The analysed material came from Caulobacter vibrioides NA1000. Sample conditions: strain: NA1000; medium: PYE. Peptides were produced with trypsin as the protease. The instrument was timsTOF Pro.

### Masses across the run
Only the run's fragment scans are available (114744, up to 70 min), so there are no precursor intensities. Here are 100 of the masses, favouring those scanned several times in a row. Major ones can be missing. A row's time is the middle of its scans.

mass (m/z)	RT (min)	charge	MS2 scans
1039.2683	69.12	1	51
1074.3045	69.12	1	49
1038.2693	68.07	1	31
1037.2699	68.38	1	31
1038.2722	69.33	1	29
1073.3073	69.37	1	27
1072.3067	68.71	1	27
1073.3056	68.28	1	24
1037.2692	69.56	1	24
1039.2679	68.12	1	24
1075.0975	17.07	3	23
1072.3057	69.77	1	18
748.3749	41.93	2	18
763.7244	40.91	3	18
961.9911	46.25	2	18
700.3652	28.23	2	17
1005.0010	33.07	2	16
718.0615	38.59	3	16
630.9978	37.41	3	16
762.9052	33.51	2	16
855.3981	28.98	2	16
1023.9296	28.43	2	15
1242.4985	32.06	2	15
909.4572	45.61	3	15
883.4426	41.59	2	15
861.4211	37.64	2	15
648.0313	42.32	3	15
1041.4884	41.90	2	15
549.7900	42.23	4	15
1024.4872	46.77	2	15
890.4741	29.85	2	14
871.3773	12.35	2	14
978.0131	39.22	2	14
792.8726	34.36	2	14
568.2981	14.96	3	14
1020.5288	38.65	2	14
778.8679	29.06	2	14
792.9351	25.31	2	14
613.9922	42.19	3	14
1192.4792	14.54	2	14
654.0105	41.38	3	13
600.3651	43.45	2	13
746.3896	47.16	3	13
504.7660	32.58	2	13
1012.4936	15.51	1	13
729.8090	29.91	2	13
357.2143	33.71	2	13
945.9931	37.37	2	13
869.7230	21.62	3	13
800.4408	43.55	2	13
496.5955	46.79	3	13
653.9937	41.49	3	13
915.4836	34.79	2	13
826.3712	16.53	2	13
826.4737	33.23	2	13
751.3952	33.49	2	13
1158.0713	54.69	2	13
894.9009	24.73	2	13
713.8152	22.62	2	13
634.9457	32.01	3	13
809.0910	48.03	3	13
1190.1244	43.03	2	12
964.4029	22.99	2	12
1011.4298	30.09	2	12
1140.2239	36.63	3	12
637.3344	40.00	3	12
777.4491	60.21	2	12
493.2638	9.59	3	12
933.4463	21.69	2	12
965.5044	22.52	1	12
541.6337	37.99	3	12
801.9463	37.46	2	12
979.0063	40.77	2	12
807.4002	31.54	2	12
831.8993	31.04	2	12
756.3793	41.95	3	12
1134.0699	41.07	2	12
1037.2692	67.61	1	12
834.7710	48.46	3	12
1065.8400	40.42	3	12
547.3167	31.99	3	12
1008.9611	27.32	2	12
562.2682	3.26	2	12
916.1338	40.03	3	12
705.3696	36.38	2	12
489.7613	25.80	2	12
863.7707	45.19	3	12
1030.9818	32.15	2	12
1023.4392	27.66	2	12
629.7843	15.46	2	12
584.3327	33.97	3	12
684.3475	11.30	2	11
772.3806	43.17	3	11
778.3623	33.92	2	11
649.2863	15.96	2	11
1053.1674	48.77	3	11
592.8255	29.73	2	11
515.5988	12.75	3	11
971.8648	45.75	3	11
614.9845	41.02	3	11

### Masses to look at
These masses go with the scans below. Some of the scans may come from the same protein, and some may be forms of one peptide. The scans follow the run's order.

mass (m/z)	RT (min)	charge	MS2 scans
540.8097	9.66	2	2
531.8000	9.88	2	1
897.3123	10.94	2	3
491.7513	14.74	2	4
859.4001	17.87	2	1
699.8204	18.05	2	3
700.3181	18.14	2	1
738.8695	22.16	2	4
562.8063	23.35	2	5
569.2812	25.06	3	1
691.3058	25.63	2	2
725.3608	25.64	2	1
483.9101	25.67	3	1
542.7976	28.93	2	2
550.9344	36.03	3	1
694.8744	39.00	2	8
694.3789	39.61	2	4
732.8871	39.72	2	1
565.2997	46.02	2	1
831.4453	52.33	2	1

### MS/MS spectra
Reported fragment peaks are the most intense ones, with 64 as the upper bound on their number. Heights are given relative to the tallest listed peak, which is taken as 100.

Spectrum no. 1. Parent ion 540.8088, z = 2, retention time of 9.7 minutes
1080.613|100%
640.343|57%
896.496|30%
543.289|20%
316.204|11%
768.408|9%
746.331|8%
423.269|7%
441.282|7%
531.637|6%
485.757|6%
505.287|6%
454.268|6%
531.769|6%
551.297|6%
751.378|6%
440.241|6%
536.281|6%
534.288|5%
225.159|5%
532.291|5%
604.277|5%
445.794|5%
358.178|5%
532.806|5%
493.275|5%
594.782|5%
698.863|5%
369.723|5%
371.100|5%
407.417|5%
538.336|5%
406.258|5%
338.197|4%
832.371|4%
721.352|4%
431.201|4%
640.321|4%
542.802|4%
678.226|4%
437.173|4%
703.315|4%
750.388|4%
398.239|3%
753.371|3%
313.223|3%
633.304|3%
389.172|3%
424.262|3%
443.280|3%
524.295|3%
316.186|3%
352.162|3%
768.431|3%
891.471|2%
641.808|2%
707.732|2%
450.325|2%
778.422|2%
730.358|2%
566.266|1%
Fragment annotation:
313.223,b3
423.269,b4-H2O
440.241,y9-NH3²⁺
441.282,b4
505.287,y10²⁺
538.336,b5
543.289,y6
640.343,y7
751.378,y8-NH3
768.408,y8
896.496,y9
1080.613,parent
Match: ALKQPGGNPAK (99%)
Protein: ABC-type sulfate transport system, periplasmic component (CCNA_00288, A0A0H3C475)

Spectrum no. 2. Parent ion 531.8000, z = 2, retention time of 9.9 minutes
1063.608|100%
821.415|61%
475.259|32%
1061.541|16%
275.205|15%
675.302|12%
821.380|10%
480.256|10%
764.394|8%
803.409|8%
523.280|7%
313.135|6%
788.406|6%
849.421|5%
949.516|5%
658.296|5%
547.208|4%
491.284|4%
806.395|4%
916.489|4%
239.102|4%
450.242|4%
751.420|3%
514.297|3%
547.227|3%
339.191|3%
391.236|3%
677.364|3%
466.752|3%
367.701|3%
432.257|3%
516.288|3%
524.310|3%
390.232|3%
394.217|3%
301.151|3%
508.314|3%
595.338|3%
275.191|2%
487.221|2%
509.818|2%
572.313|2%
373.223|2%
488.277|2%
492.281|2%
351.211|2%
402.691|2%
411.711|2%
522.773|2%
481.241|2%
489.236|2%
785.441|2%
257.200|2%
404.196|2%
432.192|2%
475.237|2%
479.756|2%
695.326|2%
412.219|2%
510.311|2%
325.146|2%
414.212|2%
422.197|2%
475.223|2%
Fragment annotation:
275.205,y2
339.191,y5²⁺
390.232,y3
402.691,y7-NH3²⁺
432.192,int. GSWT
450.242,b8-NH3²⁺
466.752,y8-NH3²⁺
475.259,y8²⁺
491.284,y4
523.280,parent-NH3²⁺
572.313,b5
677.364,y5
764.394,y6
788.406,b7
803.409,y7-H2O
821.415,y7
916.489,b8
949.516,y8
Match: LKGSWTDKK (99%)
Protein: DUF3617 domain-containing protein (CCNA_00698, A0A0H3C5D3)

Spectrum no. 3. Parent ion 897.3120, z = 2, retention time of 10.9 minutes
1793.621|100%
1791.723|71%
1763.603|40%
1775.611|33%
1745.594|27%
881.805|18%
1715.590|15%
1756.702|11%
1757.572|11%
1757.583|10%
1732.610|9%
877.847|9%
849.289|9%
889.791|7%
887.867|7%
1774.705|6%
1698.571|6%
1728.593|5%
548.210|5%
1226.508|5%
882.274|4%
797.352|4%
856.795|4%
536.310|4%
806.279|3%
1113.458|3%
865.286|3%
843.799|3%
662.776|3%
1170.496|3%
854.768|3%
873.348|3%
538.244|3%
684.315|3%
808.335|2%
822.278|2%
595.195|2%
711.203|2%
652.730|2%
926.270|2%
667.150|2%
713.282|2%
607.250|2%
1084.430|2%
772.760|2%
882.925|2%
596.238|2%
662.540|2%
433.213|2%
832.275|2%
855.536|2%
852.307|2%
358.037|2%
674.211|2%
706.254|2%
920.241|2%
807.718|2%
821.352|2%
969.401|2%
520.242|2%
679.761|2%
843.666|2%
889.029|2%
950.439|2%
Fragment annotation: -
Match: unassigned

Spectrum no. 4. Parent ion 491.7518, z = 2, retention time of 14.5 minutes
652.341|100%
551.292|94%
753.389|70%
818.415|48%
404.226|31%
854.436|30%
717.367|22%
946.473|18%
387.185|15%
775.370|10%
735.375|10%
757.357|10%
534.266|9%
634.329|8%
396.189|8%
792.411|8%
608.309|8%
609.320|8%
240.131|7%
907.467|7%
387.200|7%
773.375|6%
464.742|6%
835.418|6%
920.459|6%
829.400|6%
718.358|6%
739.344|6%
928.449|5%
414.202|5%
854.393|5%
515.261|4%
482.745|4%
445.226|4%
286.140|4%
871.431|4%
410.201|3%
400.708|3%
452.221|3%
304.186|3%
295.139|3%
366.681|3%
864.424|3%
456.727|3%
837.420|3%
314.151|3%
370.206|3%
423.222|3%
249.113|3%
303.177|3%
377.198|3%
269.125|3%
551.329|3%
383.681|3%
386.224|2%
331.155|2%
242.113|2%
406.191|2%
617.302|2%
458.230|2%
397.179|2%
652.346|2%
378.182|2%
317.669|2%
Fragment annotation:
303.177,y2
317.669,y5-H2O²⁺
377.198,y6²⁺
387.200,y3-NH3
404.226,y3
414.202,b5-H2O
482.745,parent-H2O²⁺
534.266,y4-NH3
551.292,y4
634.329,y5-H2O
652.341,y5
735.375,y6-H2O
753.389,y6
854.436,y7
907.467,y8-H2O
Match: GATTTFTQR (99%)
Protein: ABC-type sulfate transport system, periplasmic component (CCNA_00288, A0A0H3C475)

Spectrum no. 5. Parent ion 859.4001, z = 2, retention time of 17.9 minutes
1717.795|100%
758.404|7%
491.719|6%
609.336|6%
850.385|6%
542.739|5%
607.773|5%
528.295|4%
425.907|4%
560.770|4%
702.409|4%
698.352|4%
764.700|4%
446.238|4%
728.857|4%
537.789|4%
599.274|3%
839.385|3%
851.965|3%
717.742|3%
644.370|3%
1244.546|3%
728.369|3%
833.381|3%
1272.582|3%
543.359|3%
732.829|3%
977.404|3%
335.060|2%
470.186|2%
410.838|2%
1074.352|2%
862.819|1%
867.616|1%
Fragment annotation:
446.238,y4
644.370,y6
758.404,y7
850.385,parent-H2O²⁺
1272.582,b10
1717.795,parent
Match: YRC[Carbamidomethyl]DYTTNVVQNGK (60%)
Protein: DUF3617 domain-containing protein (CCNA_00698, A0A0H3C5D3), if the peptide is right

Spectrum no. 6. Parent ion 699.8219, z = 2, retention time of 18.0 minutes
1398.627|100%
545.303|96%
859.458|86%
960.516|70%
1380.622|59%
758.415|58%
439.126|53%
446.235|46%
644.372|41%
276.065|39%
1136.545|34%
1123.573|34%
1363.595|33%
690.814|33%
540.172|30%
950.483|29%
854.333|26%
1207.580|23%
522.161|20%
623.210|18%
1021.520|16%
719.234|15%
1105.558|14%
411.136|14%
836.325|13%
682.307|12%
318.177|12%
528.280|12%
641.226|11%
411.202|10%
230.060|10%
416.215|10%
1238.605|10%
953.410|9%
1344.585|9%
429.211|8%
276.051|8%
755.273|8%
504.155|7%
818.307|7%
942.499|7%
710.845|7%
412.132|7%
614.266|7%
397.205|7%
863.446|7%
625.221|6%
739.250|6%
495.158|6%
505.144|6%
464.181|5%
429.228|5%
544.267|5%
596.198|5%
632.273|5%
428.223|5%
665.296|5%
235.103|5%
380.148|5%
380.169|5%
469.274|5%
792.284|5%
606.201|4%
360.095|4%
Fragment annotation:
276.065,b2
318.177,y3
411.136,a3
416.215,int. TTNV
428.223,y4-H2O
429.211,y4-NH3
439.126,b3
446.235,y4
522.161,b4-H2O
528.280,y5-NH3
540.172,b4
545.303,y5
623.210,b5-H2O
641.226,b5
644.372,y6
690.814,parent-H2O²⁺
755.273,b6
758.415,y7
836.325,b7-H2O
854.333,b7
859.458,y8
942.499,y9-H2O
953.410,b8
960.516,y9
1105.558,y10-H2O
1123.573,y10
1238.605,y11
1398.627,parent
Match: C[Carbamidomethyl]DYTTNVVQNGK (99%)
Protein: DUF3617 domain-containing protein (CCNA_00698, A0A0H3C5D3)

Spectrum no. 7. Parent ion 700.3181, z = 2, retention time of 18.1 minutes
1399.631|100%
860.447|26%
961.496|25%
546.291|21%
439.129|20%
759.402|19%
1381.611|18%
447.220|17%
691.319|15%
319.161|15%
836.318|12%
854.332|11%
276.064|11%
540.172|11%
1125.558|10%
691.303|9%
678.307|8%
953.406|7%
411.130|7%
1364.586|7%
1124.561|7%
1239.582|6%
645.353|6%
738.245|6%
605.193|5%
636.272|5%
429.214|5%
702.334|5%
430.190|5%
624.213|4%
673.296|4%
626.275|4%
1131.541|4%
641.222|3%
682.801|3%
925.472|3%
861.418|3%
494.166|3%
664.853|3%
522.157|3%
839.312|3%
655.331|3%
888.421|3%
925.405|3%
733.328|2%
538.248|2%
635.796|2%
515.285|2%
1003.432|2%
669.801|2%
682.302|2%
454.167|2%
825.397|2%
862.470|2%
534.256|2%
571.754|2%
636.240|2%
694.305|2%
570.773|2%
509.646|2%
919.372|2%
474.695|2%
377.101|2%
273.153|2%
Compared with scan 6, this peptide measures about 0.99 Da heavier. Shared peaks include scan 6's b2, b3, b4, b5, b7 and b8. Moved by the same mass: that scan's y3 to 319.161, y4 to 447.220, y5 to 546.291, y6 to 645.353, y7 to 759.402.
Fragment annotation:
276.064,b2
319.161,y3
411.130,a3
430.190,y4-NH3
439.129,b3
447.220,y4
522.157,b4-H2O
540.172,b4
546.291,y5
641.222,b5
645.353,y6
691.303,parent-H2O²⁺
738.245,b6-NH3
759.402,y7
836.318,b7-H2O
854.332,b7
860.447,y8
925.405,a8
953.406,b8
961.496,y9
1124.561,y10
1239.582,y11
Match: C[Carbamidomethyl]DYTTNVVQN[Deamidated]GK (85%)
Protein: DUF3617 domain-containing protein (CCNA_00698, A0A0H3C5D3)

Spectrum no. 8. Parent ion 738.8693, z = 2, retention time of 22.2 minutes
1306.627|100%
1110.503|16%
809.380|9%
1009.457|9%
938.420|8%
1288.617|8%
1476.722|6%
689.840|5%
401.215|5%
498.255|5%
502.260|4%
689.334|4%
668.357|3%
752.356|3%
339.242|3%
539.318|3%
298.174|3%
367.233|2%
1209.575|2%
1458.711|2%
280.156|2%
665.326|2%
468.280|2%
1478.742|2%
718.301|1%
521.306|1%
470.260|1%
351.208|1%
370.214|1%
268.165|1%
Fragment annotation:
268.165,b3
298.174,int. PVT
367.233,b4
401.215,y3
468.280,b5
498.255,int. PVTAE
502.260,y4
521.306,b6-H2O
539.318,b6
665.326,y5
668.357,b7
689.334,y13²⁺
689.840,y13²⁺ iso1
752.356,y6
809.380,y7
938.420,y8
1009.457,y9
1110.503,y10
1209.575,y11
1288.617,y12-H2O
1306.627,y12
1476.722,parent
Match: VAPVTAEGSYTPER (99%)
Protein: DUF3617 domain-containing protein (CCNA_00698, A0A0H3C5D3)

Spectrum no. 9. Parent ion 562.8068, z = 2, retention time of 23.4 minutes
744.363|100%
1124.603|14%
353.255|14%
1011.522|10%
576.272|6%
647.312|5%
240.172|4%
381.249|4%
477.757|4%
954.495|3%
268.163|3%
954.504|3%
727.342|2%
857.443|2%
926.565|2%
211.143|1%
Fragment annotation:
211.143,int. PI
240.172,a3
268.163,b3
353.255,a4
381.249,b4
477.757,y9²⁺
576.272,y5
647.312,y6
727.342,y7-NH3
744.363,y7
857.443,y8
954.504,y9
1011.522,y10
1124.603,parent
Match: IGPIPAGNETR (99%)
Protein: DUF3617 domain-containing protein (CCNA_00698, A0A0H3C5D3)

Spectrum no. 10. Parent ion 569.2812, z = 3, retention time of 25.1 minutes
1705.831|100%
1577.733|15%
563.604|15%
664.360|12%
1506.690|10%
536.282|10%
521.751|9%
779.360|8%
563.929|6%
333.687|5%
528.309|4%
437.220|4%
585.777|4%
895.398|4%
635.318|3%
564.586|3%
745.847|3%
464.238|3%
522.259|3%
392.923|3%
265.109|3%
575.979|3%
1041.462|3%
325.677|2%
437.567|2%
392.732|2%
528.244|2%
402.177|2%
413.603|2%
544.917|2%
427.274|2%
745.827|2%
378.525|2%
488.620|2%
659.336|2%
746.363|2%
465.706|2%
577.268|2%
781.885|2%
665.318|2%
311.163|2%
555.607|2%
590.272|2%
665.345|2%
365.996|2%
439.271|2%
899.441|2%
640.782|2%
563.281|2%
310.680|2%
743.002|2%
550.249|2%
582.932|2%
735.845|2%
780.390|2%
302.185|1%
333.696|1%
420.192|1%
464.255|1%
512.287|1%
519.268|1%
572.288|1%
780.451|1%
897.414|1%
Fragment annotation:
420.192,y3-NH3
427.274,b4
437.220,y3
464.238,b8²⁺
521.751,b9²⁺
528.309,b5
536.282,y4
563.281,parent-H2O³⁺
563.604,parent-NH3³⁺
577.268,b11-NH3²⁺
585.777,b11²⁺
635.318,b12²⁺
779.360,y7
1041.462,y9
1506.690,y13
1577.733,y14
1705.831,parent
Match: KAQVTHFDDGAVFDR (99%)
Protein: ABC-type sulfate transport system, periplasmic component (CCNA_00288, A0A0H3C475)

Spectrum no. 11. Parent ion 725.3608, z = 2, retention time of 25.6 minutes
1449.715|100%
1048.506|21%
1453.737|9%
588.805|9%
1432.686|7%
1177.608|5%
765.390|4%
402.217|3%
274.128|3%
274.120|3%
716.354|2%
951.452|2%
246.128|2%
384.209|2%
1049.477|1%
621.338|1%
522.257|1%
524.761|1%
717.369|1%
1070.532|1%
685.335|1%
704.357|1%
Fragment annotation:
246.128,a2
274.120,b2
384.209,b3-H2O
402.217,b3
524.761,y9²⁺
588.805,y10²⁺
685.335,b6
716.354,parent-H2O²⁺
765.390,y6
951.452,y8
1048.506,y9
1449.715,parent
Match: C[Carbamidomethyl]LKPADVEQFSR (90%)
Protein: DUF3617 domain-containing protein (CCNA_00698, A0A0H3C5D3)

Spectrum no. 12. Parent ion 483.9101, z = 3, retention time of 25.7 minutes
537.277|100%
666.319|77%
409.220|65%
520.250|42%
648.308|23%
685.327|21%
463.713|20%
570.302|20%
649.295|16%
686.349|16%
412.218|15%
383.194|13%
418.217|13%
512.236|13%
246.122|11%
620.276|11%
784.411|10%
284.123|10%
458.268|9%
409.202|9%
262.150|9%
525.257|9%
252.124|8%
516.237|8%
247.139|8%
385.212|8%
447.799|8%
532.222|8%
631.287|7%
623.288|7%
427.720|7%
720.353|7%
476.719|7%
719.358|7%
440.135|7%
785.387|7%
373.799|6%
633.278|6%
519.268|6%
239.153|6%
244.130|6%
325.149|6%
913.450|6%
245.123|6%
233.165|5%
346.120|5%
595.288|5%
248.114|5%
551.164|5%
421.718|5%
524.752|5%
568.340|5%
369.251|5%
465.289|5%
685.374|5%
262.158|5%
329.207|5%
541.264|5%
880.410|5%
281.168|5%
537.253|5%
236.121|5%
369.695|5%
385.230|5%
Fragment annotation:
245.123,y2-NH3
246.122,a2
262.150,y2
284.123,int. PAD
325.149,y5-NH3²⁺
383.194,y6²⁺
409.220,y3
412.218,int. KPAD
512.236,int. PADVE
516.237,y9-NH3²⁺
519.268,y4-H2O
520.250,y4-NH3
524.752,y9²⁺
537.277,y4
570.302,b5
648.308,y5-H2O
649.295,y5-NH3
666.319,y5
685.327,b6
784.411,b7
880.410,y7
913.450,b8
Match: C[Carbamidomethyl]LKPADVEQFSR (99%)
Protein: DUF3617 domain-containing protein (CCNA_00698, A0A0H3C5D3)

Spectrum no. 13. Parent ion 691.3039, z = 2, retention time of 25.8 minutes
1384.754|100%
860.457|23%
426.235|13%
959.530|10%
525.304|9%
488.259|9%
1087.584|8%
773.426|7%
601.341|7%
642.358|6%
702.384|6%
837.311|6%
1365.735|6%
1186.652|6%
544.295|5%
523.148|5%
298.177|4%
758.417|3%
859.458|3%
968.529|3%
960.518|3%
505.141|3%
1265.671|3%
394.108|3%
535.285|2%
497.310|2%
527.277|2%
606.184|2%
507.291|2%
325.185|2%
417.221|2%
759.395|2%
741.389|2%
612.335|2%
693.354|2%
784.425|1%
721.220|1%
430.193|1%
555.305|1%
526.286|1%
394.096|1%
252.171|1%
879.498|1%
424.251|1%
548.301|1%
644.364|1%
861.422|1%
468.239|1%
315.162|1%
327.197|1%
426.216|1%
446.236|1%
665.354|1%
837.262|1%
Fragment annotation:
394.108,a3
446.236,y4
505.141,b4-H2O
523.148,b4
606.184,b5-H2O
644.364,y6
721.220,b6-NH3
741.389,y7-NH3
758.417,y7
837.311,b7
859.458,y8
960.518,y9
Match: C[Pyro-carbamidomethyl]DYTTNVVQNGK (40%)
Protein: DUF3617 domain-containing protein (CCNA_00698, A0A0H3C5D3), if the peptide is right

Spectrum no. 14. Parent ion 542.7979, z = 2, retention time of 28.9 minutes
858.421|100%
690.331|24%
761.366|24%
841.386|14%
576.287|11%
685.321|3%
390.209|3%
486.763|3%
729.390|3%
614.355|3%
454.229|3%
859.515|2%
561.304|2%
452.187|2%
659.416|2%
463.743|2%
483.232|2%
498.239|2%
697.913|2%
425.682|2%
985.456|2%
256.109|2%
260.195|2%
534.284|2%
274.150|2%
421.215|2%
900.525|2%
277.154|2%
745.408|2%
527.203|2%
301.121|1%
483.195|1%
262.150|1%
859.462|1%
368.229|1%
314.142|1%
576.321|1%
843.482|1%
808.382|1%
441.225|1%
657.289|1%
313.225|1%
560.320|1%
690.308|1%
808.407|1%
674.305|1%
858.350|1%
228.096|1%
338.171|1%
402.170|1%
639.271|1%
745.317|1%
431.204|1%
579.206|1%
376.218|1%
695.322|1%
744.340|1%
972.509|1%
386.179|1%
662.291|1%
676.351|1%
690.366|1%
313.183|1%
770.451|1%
Fragment annotation:
262.150,y2
390.209,y3
534.284,parent-NH3²⁺
576.287,y4
690.331,y5
744.340,y6-NH3
761.366,y6
841.386,y7-NH3
858.421,y7
Match: LLPANWQSR (99%)
Protein: ABC-type sulfate transport system, periplasmic component (CCNA_00288, A0A0H3C475)

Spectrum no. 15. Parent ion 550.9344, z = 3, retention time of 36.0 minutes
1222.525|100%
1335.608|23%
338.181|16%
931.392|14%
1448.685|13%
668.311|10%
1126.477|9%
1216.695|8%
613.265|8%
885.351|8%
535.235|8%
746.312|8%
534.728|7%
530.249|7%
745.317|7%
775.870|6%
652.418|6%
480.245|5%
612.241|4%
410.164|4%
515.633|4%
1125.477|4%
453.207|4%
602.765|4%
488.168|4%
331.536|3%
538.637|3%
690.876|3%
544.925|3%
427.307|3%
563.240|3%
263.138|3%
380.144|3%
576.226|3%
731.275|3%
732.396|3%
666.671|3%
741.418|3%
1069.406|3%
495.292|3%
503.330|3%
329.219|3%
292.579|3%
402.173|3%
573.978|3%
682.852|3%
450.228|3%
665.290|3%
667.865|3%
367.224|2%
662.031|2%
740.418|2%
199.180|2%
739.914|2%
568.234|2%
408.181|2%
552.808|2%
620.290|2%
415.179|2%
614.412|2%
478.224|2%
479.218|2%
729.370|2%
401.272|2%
Fragment annotation:
338.181,y2
453.207,y3
534.728,y7²⁺
544.925,parent-H2O³⁺
563.240,y8²⁺
602.765,y9-H2O²⁺
668.311,y10²⁺
745.317,y5
931.392,y6
1125.477,y8
1222.525,y9
1335.608,y10
1448.685,y11
Match: TTILPGHWEYDYR (99%)
Protein: DUF3617 domain-containing protein (CCNA_00698, A0A0H3C5D3)

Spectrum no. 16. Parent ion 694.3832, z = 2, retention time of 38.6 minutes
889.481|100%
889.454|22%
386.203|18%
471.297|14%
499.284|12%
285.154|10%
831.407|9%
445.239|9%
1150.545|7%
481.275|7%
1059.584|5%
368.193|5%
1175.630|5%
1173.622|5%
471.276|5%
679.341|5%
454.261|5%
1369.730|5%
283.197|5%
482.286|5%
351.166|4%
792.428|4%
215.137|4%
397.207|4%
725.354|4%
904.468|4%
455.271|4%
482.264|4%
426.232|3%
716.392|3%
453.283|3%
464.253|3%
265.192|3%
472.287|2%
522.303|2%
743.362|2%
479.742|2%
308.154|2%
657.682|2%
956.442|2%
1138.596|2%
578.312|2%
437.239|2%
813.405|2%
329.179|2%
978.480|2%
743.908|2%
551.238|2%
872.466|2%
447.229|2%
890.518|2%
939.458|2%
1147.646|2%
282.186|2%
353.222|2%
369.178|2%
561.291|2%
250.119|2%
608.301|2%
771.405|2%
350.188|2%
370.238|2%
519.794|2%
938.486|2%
Fragment annotation:
215.137,b2
285.154,int. ING
329.179,b3
368.193,b4-H2O
369.178,b4-NH3
386.203,b4
445.239,y9²⁺
481.275,b5-H2O
482.264,b5-NH3
499.284,b5
578.312,y12-H2O²⁺
608.301,y6
679.341,y7
792.428,y8
872.466,y9-NH3
889.481,y9
1059.584,y11
1173.622,y12
Match: TINGLPLAGTMTAK (99%)
Protein: DUF3617 domain-containing protein (CCNA_00698, A0A0H3C5D3)

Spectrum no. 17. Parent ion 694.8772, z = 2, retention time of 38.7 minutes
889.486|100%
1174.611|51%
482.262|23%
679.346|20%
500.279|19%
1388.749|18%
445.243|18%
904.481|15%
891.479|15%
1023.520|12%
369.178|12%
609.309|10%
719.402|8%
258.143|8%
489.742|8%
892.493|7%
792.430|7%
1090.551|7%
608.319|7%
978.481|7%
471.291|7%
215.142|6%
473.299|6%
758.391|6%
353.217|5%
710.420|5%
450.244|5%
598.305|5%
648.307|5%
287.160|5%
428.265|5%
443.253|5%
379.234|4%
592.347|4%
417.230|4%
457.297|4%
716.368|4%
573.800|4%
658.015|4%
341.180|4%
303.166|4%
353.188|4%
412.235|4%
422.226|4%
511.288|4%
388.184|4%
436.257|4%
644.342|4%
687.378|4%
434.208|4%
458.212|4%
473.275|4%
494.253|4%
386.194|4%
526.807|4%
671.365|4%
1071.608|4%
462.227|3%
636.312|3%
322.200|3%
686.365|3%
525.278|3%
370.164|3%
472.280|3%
Relative to scan 16, the neutral mass is about 0.99 Da heavier. Shared peaks include that scan's b2, y7, y8, y9 and y9²⁺. Moved by the same mass: that scan's b5 to 500.279, y12 to 1174.611.
Fragment annotation:
215.142,b2
369.178,b4-H2O
370.164,b4-NH3
445.243,y9²⁺
450.244,y4
472.280,a5
482.262,b5-H2O
500.279,b5
608.319,y6
644.342,y13²⁺
679.346,y7
686.365,parent-NH3²⁺
710.420,b7
792.430,y8
889.486,y9
1174.611,y12
1388.749,parent
Match: TIN[Deamidated]GLPLAGTMTAK (98%)
Protein: DUF3617 domain-containing protein (CCNA_00698, A0A0H3C5D3)

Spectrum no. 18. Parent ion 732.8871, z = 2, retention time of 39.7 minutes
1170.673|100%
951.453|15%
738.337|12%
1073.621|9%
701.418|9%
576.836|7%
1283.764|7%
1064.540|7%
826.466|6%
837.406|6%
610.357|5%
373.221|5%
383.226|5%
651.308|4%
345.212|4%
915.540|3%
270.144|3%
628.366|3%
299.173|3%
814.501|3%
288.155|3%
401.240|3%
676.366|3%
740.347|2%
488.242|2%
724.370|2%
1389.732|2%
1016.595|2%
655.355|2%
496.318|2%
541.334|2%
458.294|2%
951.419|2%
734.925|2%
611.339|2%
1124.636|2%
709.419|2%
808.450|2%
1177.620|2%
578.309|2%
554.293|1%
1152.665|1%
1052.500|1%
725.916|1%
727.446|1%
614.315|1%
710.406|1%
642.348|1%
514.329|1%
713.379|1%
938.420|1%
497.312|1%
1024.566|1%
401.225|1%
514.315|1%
Fragment annotation:
270.144,b3-H2O
288.155,b3
373.221,y3
383.226,b4-H2O
401.240,b4
488.242,y4
496.318,b5-H2O
514.329,b5
610.357,b6-H2O
611.339,b6-NH3
628.366,b6
651.308,y5
709.419,b7-H2O
710.406,b7-NH3
724.370,parent-NH3²⁺
727.446,b7
738.337,y6
837.406,y7
951.453,y8
1064.540,y9
1177.620,y10
Match: SVTLLNVSYDPTR (99%)
Protein: ABC-type sulfate transport system, periplasmic component (CCNA_00288, A0A0H3C475)

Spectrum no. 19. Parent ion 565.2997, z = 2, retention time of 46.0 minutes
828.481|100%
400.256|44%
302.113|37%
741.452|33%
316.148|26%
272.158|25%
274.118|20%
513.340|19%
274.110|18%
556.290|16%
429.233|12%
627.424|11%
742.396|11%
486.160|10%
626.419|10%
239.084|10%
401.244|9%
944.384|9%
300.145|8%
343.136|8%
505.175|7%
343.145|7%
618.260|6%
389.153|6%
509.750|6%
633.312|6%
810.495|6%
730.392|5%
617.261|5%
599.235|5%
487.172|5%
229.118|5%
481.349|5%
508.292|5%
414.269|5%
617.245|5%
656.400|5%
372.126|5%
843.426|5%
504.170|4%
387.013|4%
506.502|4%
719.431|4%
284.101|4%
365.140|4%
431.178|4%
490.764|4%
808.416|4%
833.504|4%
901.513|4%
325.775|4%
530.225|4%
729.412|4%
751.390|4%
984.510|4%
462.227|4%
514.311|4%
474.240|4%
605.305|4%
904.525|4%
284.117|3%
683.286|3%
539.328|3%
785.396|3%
Fragment annotation:
229.118,int. DL
272.158,y3
274.118,a2
284.101,b2-H2O
302.113,b2
316.148,int. SDL
389.153,b3
400.256,y4
429.233,int. SDLI
486.160,b4-H2O
504.170,b4
513.340,y5
556.290,parent-H2O²⁺
599.235,b5-H2O
617.261,b5
626.419,y6
741.452,y7
828.481,y8
Match: DWSDLIKPGV (99%)
Protein: ABC-type sulfate transport system, periplasmic component (CCNA_00288, A0A0H3C475)

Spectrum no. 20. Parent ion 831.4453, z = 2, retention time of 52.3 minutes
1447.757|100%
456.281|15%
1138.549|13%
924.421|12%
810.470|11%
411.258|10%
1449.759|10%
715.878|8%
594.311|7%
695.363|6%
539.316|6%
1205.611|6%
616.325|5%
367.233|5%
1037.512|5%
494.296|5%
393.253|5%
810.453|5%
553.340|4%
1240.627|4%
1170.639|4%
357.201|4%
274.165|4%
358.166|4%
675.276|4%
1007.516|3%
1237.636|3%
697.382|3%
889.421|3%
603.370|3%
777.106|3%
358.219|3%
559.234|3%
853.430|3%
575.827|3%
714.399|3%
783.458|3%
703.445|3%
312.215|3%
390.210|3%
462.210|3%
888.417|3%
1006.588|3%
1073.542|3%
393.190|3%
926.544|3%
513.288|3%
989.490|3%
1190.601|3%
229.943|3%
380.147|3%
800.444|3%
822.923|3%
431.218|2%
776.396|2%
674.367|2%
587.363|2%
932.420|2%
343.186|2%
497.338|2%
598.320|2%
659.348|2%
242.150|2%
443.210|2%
Fragment annotation:
390.210,y3
594.311,y5
695.363,y6
715.878,y13-NH3²⁺
822.923,parent-NH3²⁺
924.421,y8
1037.512,y9
1138.549,y10
1237.636,y11
1447.757,y13
Match: TIPLVTIDNTFGGWK (99%)
Protein: ABC-type sulfate transport system, periplasmic component (CCNA_00288, A0A0H3C475)

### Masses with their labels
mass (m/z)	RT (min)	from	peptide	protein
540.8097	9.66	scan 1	ALKQPGGNPAK	ABC-type sulfate transport system, periplasmic component (A0A0H3C475)
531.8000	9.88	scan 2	LKGSWTDKK	DUF3617 domain-containing protein (A0A0H3C5D3)
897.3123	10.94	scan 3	unknown	-
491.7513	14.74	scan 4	GATTTFTQR	ABC-type sulfate transport system, periplasmic component (A0A0H3C475)
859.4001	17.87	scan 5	YRC[Carbamidomethyl]DYTTNVVQNGK (uncertain)	DUF3617 domain-containing protein (A0A0H3C5D3), if the peptide is right
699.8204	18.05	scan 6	C[Carbamidomethyl]DYTTNVVQNGK	DUF3617 domain-containing protein (A0A0H3C5D3)
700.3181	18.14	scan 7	C[Carbamidomethyl]DYTTNVVQN[Deamidated]GK	DUF3617 domain-containing protein (A0A0H3C5D3)
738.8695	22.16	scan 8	VAPVTAEGSYTPER	DUF3617 domain-containing protein (A0A0H3C5D3)
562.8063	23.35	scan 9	IGPIPAGNETR	DUF3617 domain-containing protein (A0A0H3C5D3)
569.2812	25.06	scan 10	KAQVTHFDDGAVFDR	ABC-type sulfate transport system, periplasmic component (A0A0H3C475)
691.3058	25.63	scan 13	C[Pyro-carbamidomethyl]DYTTNVVQNGK (only a guess)	DUF3617 domain-containing protein (A0A0H3C5D3), if the peptide is right
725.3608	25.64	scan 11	C[Carbamidomethyl]LKPADVEQFSR	DUF3617 domain-containing protein (A0A0H3C5D3)
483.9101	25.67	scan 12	C[Carbamidomethyl]LKPADVEQFSR	DUF3617 domain-containing protein (A0A0H3C5D3)
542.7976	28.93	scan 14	LLPANWQSR	ABC-type sulfate transport system, periplasmic component (A0A0H3C475)
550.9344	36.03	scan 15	TTILPGHWEYDYR	DUF3617 domain-containing protein (A0A0H3C5D3)
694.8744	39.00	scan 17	TIN[Deamidated]GLPLAGTMTAK	DUF3617 domain-containing protein (A0A0H3C5D3)
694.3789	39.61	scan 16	TINGLPLAGTMTAK	DUF3617 domain-containing protein (A0A0H3C5D3)
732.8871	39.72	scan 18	SVTLLNVSYDPTR	ABC-type sulfate transport system, periplasmic component (A0A0H3C475)
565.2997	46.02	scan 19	DWSDLIKPGV	ABC-type sulfate transport system, periplasmic component (A0A0H3C475)
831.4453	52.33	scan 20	TIPLVTIDNTFGGWK	ABC-type sulfate transport system, periplasmic component (A0A0H3C475)

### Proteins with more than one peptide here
- Scans 1, 4, 10, 14, 18, 19 and 20: 7 peptides of ABC-type sulfate transport system, periplasmic component (CCNA_00288, A0A0H3C475). These scans cover residues 40-52, 116-124, 150-159, 183-193, 214-222 and 315-344 of its 349 residues.
- Scans 2, 6, 7, 8, 9, 11, 12, 15, 16 and 17: 7 peptides of DUF3617 domain-containing protein (CCNA_00698, A0A0H3C5D3). These scans cover residues 47-82, 91-102, 105-113, 116-129 and 138-151 of its 165 residues. Scans 5 and 13 may belong here too.